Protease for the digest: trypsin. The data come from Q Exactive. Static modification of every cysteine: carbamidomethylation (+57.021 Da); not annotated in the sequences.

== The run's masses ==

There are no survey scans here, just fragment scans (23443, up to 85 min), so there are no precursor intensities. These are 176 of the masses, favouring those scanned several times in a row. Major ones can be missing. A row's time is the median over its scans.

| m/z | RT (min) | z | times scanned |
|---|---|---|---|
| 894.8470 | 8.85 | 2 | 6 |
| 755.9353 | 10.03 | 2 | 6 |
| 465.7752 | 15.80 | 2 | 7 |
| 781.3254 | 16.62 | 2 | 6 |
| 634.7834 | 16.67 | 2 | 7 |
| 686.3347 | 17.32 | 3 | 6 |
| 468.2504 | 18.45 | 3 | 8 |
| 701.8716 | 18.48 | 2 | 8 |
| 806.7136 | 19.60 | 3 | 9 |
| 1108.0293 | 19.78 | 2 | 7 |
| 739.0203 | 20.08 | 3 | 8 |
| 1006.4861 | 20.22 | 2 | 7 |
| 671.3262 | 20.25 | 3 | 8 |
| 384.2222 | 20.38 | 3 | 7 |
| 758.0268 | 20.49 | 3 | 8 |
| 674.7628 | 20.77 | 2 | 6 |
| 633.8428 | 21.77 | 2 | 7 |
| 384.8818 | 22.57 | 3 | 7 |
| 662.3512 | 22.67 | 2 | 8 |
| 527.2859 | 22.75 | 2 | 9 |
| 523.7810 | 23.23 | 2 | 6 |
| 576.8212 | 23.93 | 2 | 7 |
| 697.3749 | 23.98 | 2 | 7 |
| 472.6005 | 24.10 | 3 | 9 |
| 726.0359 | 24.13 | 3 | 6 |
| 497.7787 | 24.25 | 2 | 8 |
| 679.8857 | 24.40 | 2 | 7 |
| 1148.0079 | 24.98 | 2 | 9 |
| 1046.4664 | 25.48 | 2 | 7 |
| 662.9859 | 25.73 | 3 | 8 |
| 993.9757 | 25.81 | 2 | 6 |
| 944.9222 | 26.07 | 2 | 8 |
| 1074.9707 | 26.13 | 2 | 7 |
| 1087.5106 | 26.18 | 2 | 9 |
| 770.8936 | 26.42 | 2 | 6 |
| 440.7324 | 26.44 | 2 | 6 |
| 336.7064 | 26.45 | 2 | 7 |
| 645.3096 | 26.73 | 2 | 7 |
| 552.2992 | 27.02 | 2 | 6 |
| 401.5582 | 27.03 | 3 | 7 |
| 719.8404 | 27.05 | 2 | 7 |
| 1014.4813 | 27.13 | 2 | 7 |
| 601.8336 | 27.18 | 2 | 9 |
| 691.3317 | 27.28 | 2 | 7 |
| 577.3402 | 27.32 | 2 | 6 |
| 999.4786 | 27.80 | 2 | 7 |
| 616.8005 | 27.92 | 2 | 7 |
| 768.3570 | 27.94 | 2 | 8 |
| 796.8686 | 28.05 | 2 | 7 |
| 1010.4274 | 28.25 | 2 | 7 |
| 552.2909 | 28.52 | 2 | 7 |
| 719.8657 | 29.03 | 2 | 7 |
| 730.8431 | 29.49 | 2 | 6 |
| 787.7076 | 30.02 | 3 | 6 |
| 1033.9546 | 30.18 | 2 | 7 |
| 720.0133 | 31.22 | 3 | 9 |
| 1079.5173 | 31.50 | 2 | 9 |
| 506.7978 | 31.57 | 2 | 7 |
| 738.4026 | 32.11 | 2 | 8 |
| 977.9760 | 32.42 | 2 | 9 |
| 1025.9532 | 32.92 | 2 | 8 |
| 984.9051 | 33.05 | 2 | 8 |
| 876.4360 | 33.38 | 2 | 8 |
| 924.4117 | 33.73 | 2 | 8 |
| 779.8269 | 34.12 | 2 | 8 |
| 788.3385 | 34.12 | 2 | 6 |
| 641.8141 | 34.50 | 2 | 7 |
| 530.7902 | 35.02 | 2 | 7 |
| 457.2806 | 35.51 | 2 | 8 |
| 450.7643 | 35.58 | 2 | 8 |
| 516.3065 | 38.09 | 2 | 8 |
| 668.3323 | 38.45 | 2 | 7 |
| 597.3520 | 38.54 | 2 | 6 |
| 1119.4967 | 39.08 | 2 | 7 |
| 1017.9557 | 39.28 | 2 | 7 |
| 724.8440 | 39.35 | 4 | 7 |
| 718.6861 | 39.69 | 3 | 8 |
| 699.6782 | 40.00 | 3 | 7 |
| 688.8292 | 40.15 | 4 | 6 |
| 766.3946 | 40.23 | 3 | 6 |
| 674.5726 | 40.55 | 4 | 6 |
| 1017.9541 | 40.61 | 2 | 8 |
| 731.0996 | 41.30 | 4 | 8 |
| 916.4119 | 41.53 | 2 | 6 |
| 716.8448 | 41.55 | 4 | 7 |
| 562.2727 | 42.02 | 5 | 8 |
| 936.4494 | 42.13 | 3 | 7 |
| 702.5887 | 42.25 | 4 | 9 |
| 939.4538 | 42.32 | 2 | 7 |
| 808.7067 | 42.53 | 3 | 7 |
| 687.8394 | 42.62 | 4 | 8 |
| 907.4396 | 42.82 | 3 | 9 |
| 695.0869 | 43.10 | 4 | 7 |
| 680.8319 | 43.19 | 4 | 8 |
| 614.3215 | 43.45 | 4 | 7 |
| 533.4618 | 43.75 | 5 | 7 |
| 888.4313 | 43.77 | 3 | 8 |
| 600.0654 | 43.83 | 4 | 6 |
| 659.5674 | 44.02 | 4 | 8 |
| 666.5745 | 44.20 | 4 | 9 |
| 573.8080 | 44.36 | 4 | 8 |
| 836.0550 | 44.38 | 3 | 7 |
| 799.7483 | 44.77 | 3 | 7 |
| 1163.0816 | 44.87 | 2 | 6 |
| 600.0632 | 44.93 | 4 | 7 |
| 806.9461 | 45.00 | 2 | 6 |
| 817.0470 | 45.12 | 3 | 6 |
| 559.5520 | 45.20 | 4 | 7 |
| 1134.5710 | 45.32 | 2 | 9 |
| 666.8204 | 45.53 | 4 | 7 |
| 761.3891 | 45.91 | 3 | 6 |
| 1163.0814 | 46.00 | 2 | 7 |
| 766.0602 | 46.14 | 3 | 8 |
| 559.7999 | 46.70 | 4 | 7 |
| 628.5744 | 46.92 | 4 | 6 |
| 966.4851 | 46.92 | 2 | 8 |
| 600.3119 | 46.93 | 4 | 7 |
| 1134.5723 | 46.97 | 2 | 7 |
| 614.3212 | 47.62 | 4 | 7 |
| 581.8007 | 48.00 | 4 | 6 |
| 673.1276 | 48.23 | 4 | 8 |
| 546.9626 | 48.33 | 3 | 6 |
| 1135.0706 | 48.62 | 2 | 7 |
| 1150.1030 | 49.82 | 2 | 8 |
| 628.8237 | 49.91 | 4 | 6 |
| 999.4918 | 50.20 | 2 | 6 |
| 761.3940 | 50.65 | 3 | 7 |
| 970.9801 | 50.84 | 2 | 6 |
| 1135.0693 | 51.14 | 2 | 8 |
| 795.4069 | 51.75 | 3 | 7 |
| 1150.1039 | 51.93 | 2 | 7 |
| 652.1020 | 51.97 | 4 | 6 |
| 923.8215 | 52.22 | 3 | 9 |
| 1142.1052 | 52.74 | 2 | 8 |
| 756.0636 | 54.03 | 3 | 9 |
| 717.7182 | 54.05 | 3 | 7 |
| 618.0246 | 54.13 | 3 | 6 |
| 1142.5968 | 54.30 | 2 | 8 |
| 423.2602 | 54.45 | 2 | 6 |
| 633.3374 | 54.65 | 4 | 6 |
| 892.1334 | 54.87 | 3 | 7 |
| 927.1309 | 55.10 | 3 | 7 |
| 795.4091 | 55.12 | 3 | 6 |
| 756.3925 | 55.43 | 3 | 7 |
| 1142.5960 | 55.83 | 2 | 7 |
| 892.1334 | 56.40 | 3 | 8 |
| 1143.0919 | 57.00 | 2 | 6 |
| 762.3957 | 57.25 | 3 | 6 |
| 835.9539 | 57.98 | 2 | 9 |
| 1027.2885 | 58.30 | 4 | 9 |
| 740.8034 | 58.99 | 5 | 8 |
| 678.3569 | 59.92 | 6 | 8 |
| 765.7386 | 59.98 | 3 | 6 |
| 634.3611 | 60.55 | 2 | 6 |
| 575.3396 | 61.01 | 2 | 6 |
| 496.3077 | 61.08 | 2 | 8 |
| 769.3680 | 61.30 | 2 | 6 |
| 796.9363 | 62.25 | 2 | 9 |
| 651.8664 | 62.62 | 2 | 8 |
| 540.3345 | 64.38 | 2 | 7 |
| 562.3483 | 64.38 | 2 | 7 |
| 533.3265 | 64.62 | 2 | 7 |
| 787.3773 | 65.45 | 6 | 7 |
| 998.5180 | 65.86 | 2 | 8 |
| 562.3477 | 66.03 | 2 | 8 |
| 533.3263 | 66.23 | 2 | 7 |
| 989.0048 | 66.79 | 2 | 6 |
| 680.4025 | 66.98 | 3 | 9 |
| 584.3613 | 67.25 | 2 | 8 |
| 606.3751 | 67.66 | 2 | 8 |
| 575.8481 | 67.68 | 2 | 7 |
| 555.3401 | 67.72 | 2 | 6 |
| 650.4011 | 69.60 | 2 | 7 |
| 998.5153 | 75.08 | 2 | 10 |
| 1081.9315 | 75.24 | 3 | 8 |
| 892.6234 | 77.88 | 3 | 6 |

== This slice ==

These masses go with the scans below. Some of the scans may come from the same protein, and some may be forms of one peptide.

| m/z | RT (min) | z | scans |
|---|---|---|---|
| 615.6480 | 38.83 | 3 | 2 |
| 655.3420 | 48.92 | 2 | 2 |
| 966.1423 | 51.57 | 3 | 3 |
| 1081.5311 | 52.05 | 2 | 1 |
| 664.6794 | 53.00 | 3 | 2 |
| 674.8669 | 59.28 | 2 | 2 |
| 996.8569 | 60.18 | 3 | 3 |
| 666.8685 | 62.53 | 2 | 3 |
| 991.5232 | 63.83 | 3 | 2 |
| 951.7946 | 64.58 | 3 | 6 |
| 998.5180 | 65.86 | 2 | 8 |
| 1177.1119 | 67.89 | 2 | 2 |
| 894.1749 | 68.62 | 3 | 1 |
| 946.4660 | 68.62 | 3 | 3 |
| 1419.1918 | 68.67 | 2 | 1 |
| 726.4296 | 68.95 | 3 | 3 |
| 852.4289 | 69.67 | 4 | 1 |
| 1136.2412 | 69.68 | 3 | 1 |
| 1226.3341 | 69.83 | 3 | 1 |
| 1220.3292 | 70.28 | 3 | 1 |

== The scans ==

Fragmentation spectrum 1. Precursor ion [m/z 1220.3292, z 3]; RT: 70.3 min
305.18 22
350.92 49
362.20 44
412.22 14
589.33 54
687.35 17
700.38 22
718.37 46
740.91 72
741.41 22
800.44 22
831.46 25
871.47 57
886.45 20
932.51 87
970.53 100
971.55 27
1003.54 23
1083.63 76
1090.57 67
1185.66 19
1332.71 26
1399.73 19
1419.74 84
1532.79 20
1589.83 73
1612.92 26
Ion assignments: 305.18 y3 | 362.20 y4 | 589.33 y6 | 718.37 y7 | 831.46 y8 | 932.51 y9 | 1003.54 y10 | 1090.57 y11 | 1332.71 y13 | 1419.74 y14 | 1589.83 y16 | 687.35 b6 | 800.44 b7 | 871.47 b8 | 970.53 b9 | 1083.63 b10 | 700.38 b14^2+ | 740.91 b15-H2O^2+ | 741.41 b15-NH3^2+
Possible identities:
- KAMLQDIAVLTGGTVISEEIGLSLESATLENLGSAK	99%

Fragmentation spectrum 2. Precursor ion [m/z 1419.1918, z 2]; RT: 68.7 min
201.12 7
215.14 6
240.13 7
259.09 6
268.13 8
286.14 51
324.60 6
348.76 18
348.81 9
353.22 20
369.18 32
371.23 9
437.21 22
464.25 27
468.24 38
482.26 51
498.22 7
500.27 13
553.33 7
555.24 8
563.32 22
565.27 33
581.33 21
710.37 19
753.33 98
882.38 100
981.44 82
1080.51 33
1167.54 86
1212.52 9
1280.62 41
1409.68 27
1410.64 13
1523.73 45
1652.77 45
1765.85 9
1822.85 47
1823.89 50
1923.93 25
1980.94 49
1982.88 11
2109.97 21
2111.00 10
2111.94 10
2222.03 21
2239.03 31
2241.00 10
Ion assignments: 437.21 y3 | 565.27 y4 | 753.33 y6 | 882.38 y7 | 981.44 y8 | 1080.51 y9 | 1167.54 y10 | 1280.62 y11 | 1409.68 y12 | 1523.73 y13 | 1652.77 y14 | 1765.85 y15 | 1822.85 y16 | 1923.93 y17 | 1980.94 y18 | 2109.97 y19 | 2239.03 y20 | 286.14 b3 | 500.27 b5 | 2222.03 y20-NH3 | 268.13 b3-H2O | 482.26 b5-H2O | 581.33 b6-H2O | 710.37 b7-H2O | 201.12 int(TV) | 215.14 int(IT) | 259.09 int(EE) | 371.23 int(GVIT)
Possible identities:
- EGVITVEEGTGLENELSVVEGMQFDR	99%

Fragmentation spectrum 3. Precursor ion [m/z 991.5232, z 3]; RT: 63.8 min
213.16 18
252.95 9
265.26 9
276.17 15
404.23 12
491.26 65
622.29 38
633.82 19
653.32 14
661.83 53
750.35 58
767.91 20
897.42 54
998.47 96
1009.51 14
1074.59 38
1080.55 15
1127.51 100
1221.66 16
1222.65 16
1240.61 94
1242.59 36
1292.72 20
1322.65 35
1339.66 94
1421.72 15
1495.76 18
Ion assignments: 276.17 y2 | 404.23 y3 | 491.26 y4 | 622.29 y5 | 750.35 y6 | 897.42 y7 | 998.47 y8 | 1127.51 y9 | 1240.61 y10 | 1339.66 y11 | 1495.76 y13 | 213.16 b2 | 1074.59 b11 | 1221.66 b12 | 767.91 b16^2+ | 1322.65 y11-NH3 | 661.83 y11-NH3^2+ | 1421.72 y12-NH3
Possible identities:
- VLPISIHGDAAFAGQGVVLETFQMSQTR	99%

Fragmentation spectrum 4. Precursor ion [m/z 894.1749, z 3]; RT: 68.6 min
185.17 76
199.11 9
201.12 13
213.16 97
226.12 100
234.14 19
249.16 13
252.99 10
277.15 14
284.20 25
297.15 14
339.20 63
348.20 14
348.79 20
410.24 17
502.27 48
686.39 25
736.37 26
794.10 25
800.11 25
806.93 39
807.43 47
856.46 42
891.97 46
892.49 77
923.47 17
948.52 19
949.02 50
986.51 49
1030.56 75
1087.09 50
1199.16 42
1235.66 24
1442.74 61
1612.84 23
Ion assignments: 234.14 y2 | 736.37 y7 | 986.51 y9 | 1442.74 y14 | 1612.84 y16 | 806.93 y16^2+ | 856.46 y17^2+ | 891.97 y18^2+ | 948.52 y19^2+ | 1199.16 y23^2+ | 213.16 b2 | 284.20 b3 | 185.17 a2 | 201.12 int(IS) | 226.12 int(PQ) | 249.16 int(LY-CO) | 277.15 int(LY) | 297.15 int(APQ) | 339.20 int(PQL) | 410.24 int(APQL) | 502.27 int(PQLY) | 686.39 int(PQLYIA) | 807.43 y16^2+ isotope
Possible identities:
- IVAPQLYIAVGISGAIQHLAGMKDSK	90%

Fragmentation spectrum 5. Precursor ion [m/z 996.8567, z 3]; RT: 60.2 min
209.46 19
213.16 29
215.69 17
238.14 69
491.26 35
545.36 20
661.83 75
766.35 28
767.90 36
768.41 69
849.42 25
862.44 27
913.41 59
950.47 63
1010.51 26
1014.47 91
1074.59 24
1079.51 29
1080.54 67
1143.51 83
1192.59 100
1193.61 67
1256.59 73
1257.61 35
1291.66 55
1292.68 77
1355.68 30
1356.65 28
Compared with scan 3, the neutral mass is about 16.00 Da heavier. Shared peaks include scan 3's b2, b11, b16^2+ and y4. Moved by the same mass: scan 3's y6 to 766.35, y7 to 913.41, y8 to 1014.47, y9 to 1143.51, y10 to 1256.59.
Ion assignments: 491.26 y4 | 766.35 y6 | 913.41 y7 | 1014.47 y8 | 1143.51 y9 | 1256.59 y10 | 1355.68 y11 | 213.16 b2 | 1074.59 b11 | 1292.68 b13 | 767.90 b16^2+ | 849.42 y7-CH4SO | 950.47 y8-CH4SO | 1079.51 y9-CH4SO | 1192.59 y10-CH4SO | 1291.66 y11-CH4SO
Possible identities:
- VLPISIHGDAAFAGQGVVLETFQM[+15.9949]SQTR	90%

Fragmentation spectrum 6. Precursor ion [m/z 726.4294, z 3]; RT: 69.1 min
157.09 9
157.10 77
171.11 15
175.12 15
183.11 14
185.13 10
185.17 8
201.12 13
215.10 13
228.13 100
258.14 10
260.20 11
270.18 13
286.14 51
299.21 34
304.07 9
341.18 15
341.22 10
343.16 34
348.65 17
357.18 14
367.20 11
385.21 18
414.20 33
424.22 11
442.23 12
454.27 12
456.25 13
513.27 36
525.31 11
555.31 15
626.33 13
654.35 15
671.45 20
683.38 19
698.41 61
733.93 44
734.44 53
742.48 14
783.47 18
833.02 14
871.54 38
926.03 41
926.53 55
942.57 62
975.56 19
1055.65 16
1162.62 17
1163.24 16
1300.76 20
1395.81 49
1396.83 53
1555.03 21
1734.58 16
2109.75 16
Ion assignments: 260.20 y2 | 671.45 y6 | 742.48 y7 | 871.54 y8 | 942.57 y9 | 1055.65 y10 | 1395.81 y13 | 698.41 y13^2+ | 733.93 y14^2+ | 783.47 y15^2+ | 926.03 y18^2+ | 975.56 y19^2+ | 157.10 b2 | 228.13 b3 | 442.23 b5 | 513.27 b6 | 424.22 b5-H2O | 171.11 int(AV) | 185.13 int(LA) | 215.10 int(VD) | 270.18 int(AVV) | 286.14 int(AVD) | 341.18 int(PDK) | 341.22 int(LNL) | 343.16 int(GAVD) | 357.18 int(AVDA) | 385.21 int(VDAV) | 454.27 int(PDKL) | 654.35 int(PDKLAE) | 734.44 y14^2+ isotope | 926.53 y18^2+ isotope
Possible identities:
- VGAVDAVVAPDKLAEAALNLIK	99%

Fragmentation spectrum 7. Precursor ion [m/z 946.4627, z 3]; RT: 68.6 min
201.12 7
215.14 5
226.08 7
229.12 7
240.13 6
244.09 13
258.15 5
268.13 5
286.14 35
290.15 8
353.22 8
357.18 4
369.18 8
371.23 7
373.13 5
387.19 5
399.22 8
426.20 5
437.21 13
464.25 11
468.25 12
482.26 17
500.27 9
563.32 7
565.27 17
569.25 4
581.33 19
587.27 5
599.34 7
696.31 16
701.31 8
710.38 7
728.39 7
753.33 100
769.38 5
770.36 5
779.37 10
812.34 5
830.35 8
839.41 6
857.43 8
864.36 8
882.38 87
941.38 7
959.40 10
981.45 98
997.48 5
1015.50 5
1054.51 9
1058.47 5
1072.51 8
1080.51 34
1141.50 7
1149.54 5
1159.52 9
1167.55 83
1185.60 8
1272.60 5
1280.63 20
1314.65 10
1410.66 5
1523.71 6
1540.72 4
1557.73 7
Same neutral mass as scan 2, in a different charge state and at about the same time. The peaks in common include that scan's y4, y6, y7, y8, y9, y10, y11 and y13.
Ion assignments: 290.15 y2 | 437.21 y3 | 565.27 y4 | 696.31 y5 | 753.33 y6 | 882.38 y7 | 981.45 y8 | 1080.51 y9 | 1167.55 y10 | 1280.63 y11 | 1523.71 y13 | 286.14 b3 | 399.22 b4 | 500.27 b5 | 599.34 b6 | 728.39 b7 | 857.43 b8 | 1015.50 b10 | 1072.51 b11 | 1185.60 b12 | 1314.65 b13 | 1557.73 b15 | 864.36 y7-H2O | 1149.54 y10-H2O | 268.13 b3-H2O | 482.26 b5-H2O | 581.33 b6-H2O | 839.41 b8-H2O | 997.48 b10-H2O | 1054.51 b11-H2O | 1410.66 b14-H2O | 258.15 a3 | 371.23 a4 | 201.12 int(TV) | 215.14 int(IT) | 226.08 int(EN-H2O) | 229.12 int(VE) | 244.09 int(EN) | 357.18 int(LEN) | 373.13 int(ENE)
Possible identities:
- EGVITVEEGTGLENELSVVEGMQFDR	99%

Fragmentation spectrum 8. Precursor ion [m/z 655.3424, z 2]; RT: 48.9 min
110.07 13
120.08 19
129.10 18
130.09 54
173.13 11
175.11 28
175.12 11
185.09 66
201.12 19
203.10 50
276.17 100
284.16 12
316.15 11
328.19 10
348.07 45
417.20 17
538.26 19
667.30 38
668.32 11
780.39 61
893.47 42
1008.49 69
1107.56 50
Ion assignments: 175.12 y1 | 276.17 y2 | 538.26 y4 | 667.30 y5 | 780.39 y6 | 893.47 y7 | 1008.49 y8 | 1107.56 y9 | 203.10 b2 | 417.20 b4 | 185.09 b2-H2O | 284.16 b3-H2O | 175.11 a2 | 173.13 int(TV-CO) | 201.12 int(TV) | 316.15 int(TVD) | 328.19 int(VDI) | 120.08 F immonium
Possible identities:
- TTVDILEFDTR	99%

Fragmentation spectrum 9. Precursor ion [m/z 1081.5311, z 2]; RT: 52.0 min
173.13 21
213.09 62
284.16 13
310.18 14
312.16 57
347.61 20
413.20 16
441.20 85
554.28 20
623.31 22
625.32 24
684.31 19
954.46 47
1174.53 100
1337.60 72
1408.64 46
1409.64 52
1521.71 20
Ion assignments: 310.18 y2 | 684.31 y6 | 954.46 y9 | 1174.53 y11 | 1337.60 y12 | 1408.64 y13 | 1521.71 y14 | 413.20 b4 | 623.31 b6-H2O | 173.13 a2 | 213.09 int(PD) | 312.16 int(PDV) | 441.20 int(PDVE) | 554.28 int(PDVEI) | 625.32 int(PDVEIA) | 1409.64 y13 isotope
Possible identities:
- SLPDVEIAYGYGNVSDTAYK	90%

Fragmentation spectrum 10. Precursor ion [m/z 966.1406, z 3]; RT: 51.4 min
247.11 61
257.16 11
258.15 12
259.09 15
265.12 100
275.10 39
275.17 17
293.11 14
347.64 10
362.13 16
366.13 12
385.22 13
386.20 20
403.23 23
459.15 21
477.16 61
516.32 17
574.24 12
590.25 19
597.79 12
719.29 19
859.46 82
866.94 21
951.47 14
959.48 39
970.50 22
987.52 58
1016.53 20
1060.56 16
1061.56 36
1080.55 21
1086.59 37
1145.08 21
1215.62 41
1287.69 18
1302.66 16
Ion assignments: 275.17 y2 | 403.23 y3 | 516.32 y4 | 859.46 y8 | 987.52 y9 | 1086.59 y10 | 1215.62 y11 | 959.48 y17^2+ | 1080.55 y19^2+ | 1145.08 y20^2+ | 293.11 b2 | 257.16 y2-H2O | 258.15 y2-NH3 | 385.22 y3-H2O | 386.20 y3-NH3 | 970.50 y9-NH3 | 275.10 b2-H2O | 362.13 b3-H2O | 477.16 b4-H2O | 590.25 b5-H2O | 719.29 b6-H2O | 265.12 a2 | 259.09 int(EE) | 366.13 int(YSD)
Possible identities:
- EYSDLEEIWTSEKAEVQGSAQIQQK	90%

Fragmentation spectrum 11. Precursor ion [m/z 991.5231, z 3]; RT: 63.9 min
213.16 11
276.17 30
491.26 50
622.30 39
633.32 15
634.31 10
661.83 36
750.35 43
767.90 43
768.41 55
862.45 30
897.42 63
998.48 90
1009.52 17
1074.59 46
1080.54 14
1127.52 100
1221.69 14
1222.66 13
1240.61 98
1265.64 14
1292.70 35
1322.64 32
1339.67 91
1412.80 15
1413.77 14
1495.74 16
Same precursor as scan 3 and at about the same time. The peaks in common include scan 3's y5, y6, y7, y8, y9, y10, y11 and y13.
Ion assignments: 276.17 y2 | 491.26 y4 | 622.30 y5 | 750.35 y6 | 897.42 y7 | 998.48 y8 | 1127.52 y9 | 1240.61 y10 | 1339.67 y11 | 1495.74 y13 | 213.16 b2 | 1074.59 b11 | 1292.70 b13 | 767.90 b16^2+ | 1322.64 y11-NH3 | 661.83 y11-NH3^2+ | 768.41 b16^2+ isotope
Possible identities:
- VLPISIHGDAAFAGQGVVLETFQMSQTR	99%

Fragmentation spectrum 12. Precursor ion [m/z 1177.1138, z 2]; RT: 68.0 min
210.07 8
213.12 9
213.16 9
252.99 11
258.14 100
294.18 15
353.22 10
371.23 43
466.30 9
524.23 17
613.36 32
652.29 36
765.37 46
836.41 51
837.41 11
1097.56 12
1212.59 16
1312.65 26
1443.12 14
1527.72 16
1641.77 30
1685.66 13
Ion assignments: 294.18 y2 | 524.23 y4 | 652.29 y5 | 765.37 y6 | 836.41 y7 | 1312.65 y11 | 1527.72 y13 | 1641.77 y14 | 258.14 b3 | 371.23 b4 | 613.36 b6 | 353.22 b4-H2O | 466.30 b5-H2O | 213.16 int(VL)
Possible identities:
- SAVLLEVNSQTDFLALQDDFK	99%

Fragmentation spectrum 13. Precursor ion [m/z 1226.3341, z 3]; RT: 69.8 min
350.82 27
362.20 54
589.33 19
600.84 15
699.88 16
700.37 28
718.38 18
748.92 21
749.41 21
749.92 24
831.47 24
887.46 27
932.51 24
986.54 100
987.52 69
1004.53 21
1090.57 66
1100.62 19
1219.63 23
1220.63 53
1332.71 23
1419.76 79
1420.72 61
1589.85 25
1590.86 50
Ion assignments: 362.20 y4 | 589.33 y6 | 718.38 y7 | 831.47 y8 | 932.51 y9 | 1090.57 y11 | 1219.63 y12 | 1332.71 y13 | 1419.76 y14 | 1589.85 y16 | 887.46 b8 | 986.54 b9 | 600.84 b11^2+ | 700.37 y7-H2O | 699.88 b14-NH3^2+ | 748.92 b15-H2O^2+ | 749.41 b15-NH3^2+ | 1220.63 y12 isotope | 1590.86 y16 isotope
Possible identities:
- KAM[+15.9949]LQDIAVLTGGTVISEEIGLSLESATLENLGSAK as its M+2 isotope	90%

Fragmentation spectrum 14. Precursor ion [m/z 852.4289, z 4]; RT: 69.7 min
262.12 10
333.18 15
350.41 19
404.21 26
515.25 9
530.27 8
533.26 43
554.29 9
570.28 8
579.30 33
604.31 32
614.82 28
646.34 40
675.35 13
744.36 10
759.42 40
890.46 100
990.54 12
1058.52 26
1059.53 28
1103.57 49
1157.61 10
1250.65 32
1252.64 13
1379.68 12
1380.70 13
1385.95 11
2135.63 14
Ion assignments: 333.18 y3 | 404.21 y4 | 533.26 y5 | 646.34 y6 | 759.42 y7 | 890.46 y8 | 1103.57 y10 | 1250.65 y11 | 1379.68 y12 | 604.31 b7 | 675.35 b8 | 1058.52 b13 | 1157.61 b14 | 515.25 b6-H2O | 744.36 b9-H2O | 1380.70 b17-H2O | 262.12 int(FN) | 1059.53 b13 isotope
Possible identities:
- FGVSAAAASAGPAVAAVAAEEQTEFNVMLLEAGEK	90%

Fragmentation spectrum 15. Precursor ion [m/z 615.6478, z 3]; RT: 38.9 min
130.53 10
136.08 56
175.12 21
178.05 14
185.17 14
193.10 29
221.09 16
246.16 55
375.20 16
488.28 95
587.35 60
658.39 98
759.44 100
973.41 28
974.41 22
Ion assignments: 175.12 y1 | 246.16 y2 | 375.20 y3 | 488.28 y4 | 587.35 y5 | 658.39 y6 | 759.44 y7 | 221.09 b2 | 193.10 a2 | 136.08 Y immonium
Possible identities:
- GYAAHEQDTLTAVIEAR	99%

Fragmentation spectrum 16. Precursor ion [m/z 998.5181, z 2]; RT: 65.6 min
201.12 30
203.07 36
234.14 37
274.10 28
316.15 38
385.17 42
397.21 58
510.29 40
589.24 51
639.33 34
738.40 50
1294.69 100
Ion assignments: 234.14 y2 | 397.21 y3 | 510.29 y4 | 639.33 y5 | 738.40 y6 | 1294.69 y11 | 203.07 b2 | 316.15 b3 | 589.24 b6 | 385.17 b4-H2O | 201.12 int(LS) | 274.10 int(SAD)
Possible identities:
- SDLSADINESLIVELYSK	99%

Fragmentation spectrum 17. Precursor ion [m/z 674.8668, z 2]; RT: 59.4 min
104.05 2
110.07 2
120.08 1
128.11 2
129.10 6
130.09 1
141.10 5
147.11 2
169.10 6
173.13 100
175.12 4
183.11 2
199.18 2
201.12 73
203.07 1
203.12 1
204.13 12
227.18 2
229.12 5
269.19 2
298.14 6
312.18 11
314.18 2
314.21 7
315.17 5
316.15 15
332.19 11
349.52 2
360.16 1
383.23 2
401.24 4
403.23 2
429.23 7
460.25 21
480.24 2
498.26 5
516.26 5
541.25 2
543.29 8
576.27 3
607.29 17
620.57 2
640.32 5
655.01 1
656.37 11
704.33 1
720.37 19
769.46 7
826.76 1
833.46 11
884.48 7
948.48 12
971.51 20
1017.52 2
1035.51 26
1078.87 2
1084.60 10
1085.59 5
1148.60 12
Ion assignments: 147.11 y1 | 204.13 y2 | 332.19 y3 | 403.23 y4 | 460.25 y5 | 607.29 y6 | 720.37 y7 | 833.46 y8 | 948.48 y9 | 1035.51 y10 | 1148.60 y11 | 201.12 b2 | 314.21 b3 | 401.24 b4 | 516.26 b5 | 129.10 y1-H2O | 130.09 y1-NH3 | 315.17 y3-NH3 | 543.29 y6-CH4SO | 656.37 y7-CH4SO | 769.46 y8-CH4SO | 884.48 y9-CH4SO | 971.51 y10-CH4SO | 1084.60 y11-CH4SO | 183.11 b2-H2O | 383.23 b4-H2O | 498.26 b5-H2O | 173.13 a2 | 199.18 int(II-CO) | 203.07 int(SD) | 227.18 int(II) | 229.12 int(DL) | 298.14 int(ISD-H2O) | 316.15 int(ISD) | 429.23 int(IISD) | 104.05 M immonium
Possible identities:
- SIISDLLM[+15.9949]GAQGK	99%

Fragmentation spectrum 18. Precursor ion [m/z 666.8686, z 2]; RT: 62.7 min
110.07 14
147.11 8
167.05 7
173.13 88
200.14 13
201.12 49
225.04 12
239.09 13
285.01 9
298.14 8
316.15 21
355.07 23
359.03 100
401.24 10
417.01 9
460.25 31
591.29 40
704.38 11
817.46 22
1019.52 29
Against scan 17, the neutral mass is about 16.00 Da lighter. The peaks in common include scan 17's b2, b4, y1 and y5. Shifted by that mass: scan 17's y6 to 591.29, y7 to 704.38, y8 to 817.46, y10 to 1019.52.
Ion assignments: 147.11 y1 | 460.25 y5 | 591.29 y6 | 704.38 y7 | 817.46 y8 | 1019.52 y10 | 201.12 b2 | 401.24 b4 | 173.13 a2 | 298.14 int(ISD-H2O) | 316.15 int(ISD)
Possible identities:
- SIISDLLMGAQGK	99%

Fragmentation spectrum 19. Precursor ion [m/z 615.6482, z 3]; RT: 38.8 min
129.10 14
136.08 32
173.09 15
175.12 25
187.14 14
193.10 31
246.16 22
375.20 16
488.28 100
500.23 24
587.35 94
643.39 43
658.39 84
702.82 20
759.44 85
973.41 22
The same precursor as scan 15 and at about the same time. Shared peaks include that scan's y1, y2, y3, y4, y5, y6 and y7.
Ion assignments: 175.12 y1 | 246.16 y2 | 375.20 y3 | 488.28 y4 | 587.35 y5 | 658.39 y6 | 759.44 y7 | 500.23 b5 | 973.41 b9 | 193.10 a2 | 173.09 int(TA) | 136.08 Y immonium
Possible identities:
- GYAAHEQDTLTAVIEAR	99%

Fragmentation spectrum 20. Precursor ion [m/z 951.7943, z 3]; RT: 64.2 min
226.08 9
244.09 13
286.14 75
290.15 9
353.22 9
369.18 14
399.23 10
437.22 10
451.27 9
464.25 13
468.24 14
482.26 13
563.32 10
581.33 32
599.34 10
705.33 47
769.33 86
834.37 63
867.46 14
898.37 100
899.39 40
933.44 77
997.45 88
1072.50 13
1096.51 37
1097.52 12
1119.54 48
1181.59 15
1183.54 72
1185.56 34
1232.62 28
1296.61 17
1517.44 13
Against scan 2, this peptide measures about 15.99 Da heavier. Shared peaks include that scan's b3 and y3. Moved by the same mass: that scan's y6 to 769.33, y7 to 898.37, y8 to 997.45, y9 to 1096.51, y10 to 1183.54.
Ion assignments: 290.15 y2 | 437.22 y3 | 769.33 y6 | 898.37 y7 | 997.45 y8 | 1096.51 y9 | 1183.54 y10 | 1296.61 y11 | 286.14 b3 | 399.23 b4 | 599.34 b6 | 1072.50 b11 | 705.33 y6-CH4SO | 933.44 y8-CH4SO | 1119.54 y10-CH4SO | 1232.62 y11-CH4SO | 482.26 b5-H2O | 581.33 b6-H2O | 226.08 int(EN-H2O) | 244.09 int(EN)
Possible identities:
- EGVITVEEGTGLENELSVVEGM[+15.9949]QFDR	90%

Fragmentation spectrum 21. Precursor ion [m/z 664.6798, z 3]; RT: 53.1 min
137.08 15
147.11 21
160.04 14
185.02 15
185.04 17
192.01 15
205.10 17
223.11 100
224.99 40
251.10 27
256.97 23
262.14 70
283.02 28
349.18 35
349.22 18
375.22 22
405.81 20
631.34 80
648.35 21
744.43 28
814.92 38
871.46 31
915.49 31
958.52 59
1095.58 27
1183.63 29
Ion assignments: 147.11 y1 | 262.14 y2 | 375.22 y3 | 631.34 y7 | 744.43 y8 | 958.52 y10 | 1095.58 y11 | 648.35 y13^2+ | 814.92 y16^2+ | 871.46 y17^2+ | 251.10 b2 | 223.11 a2 | 205.10 int(GF)
Possible identities:
- YSLGFELSHDVIGGAAIDK	99%

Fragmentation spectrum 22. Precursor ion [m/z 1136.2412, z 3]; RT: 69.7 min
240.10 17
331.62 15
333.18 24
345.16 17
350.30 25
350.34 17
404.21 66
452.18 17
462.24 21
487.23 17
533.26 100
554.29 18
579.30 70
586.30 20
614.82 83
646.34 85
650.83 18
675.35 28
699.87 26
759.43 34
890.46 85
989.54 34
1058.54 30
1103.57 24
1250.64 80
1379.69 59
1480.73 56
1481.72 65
Same neutral mass as scan 14, at another charge and at about the same time. The peaks in common include scan 14's y4, y5, y6, y7, y8, y10, y11 and y12.
Ion assignments: 333.18 y3 | 404.21 y4 | 533.26 y5 | 646.34 y6 | 759.43 y7 | 890.46 y8 | 989.54 y9 | 1103.57 y10 | 1250.64 y11 | 1379.69 y12 | 1480.73 y13 | 462.24 b5 | 675.35 b8 | 1058.54 b13 | 586.30 b7-H2O | 345.16 int(NVM) | 1481.72 y13 isotope
Possible identities:
- FGVSAAAASAGPAVAAVAAEEQTEFNVMLLEAGEK	90%

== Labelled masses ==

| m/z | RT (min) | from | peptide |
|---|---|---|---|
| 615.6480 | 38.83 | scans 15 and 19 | GYAAHEQDTLTAVIEAR |
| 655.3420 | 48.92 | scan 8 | TTVDILEFDTR |
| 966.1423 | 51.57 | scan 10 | EYSDLEEIWTSEKAEVQGSAQIQQK |
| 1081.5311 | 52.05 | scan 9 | SLPDVEIAYGYGNVSDTAYK |
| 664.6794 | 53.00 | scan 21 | YSLGFELSHDVIGGAAIDK |
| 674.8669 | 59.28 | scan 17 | SIISDLLM[+15.9949]GAQGK |
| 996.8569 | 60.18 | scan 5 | VLPISIHGDAAFAGQGVVLETFQM[+15.9949]SQTR |
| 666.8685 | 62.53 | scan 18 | SIISDLLMGAQGK |
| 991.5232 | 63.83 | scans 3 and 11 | VLPISIHGDAAFAGQGVVLETFQMSQTR |
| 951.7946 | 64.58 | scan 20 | EGVITVEEGTGLENELSVVEGM[+15.9949]QFDR |
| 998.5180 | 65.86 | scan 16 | SDLSADINESLIVELYSK |
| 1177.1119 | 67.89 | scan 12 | SAVLLEVNSQTDFLALQDDFK |
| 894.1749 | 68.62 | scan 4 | IVAPQLYIAVGISGAIQHLAGMKDSK |
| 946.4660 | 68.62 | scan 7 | EGVITVEEGTGLENELSVVEGMQFDR |
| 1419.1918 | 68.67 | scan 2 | EGVITVEEGTGLENELSVVEGMQFDR |
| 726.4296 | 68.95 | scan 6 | VGAVDAVVAPDKLAEAALNLIK |
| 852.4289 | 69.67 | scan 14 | FGVSAAAASAGPAVAAVAAEEQTEFNVMLLEAGEK |
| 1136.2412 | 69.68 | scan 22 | FGVSAAAASAGPAVAAVAAEEQTEFNVMLLEAGEK |
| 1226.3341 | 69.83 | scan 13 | KAM[+15.9949]LQDIAVLTGGTVISEEIGLSLESATLENLGSAK as its M+2 isotope |
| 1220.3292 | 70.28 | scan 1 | KAMLQDIAVLTGGTVISEEIGLSLESATLENLGSAK |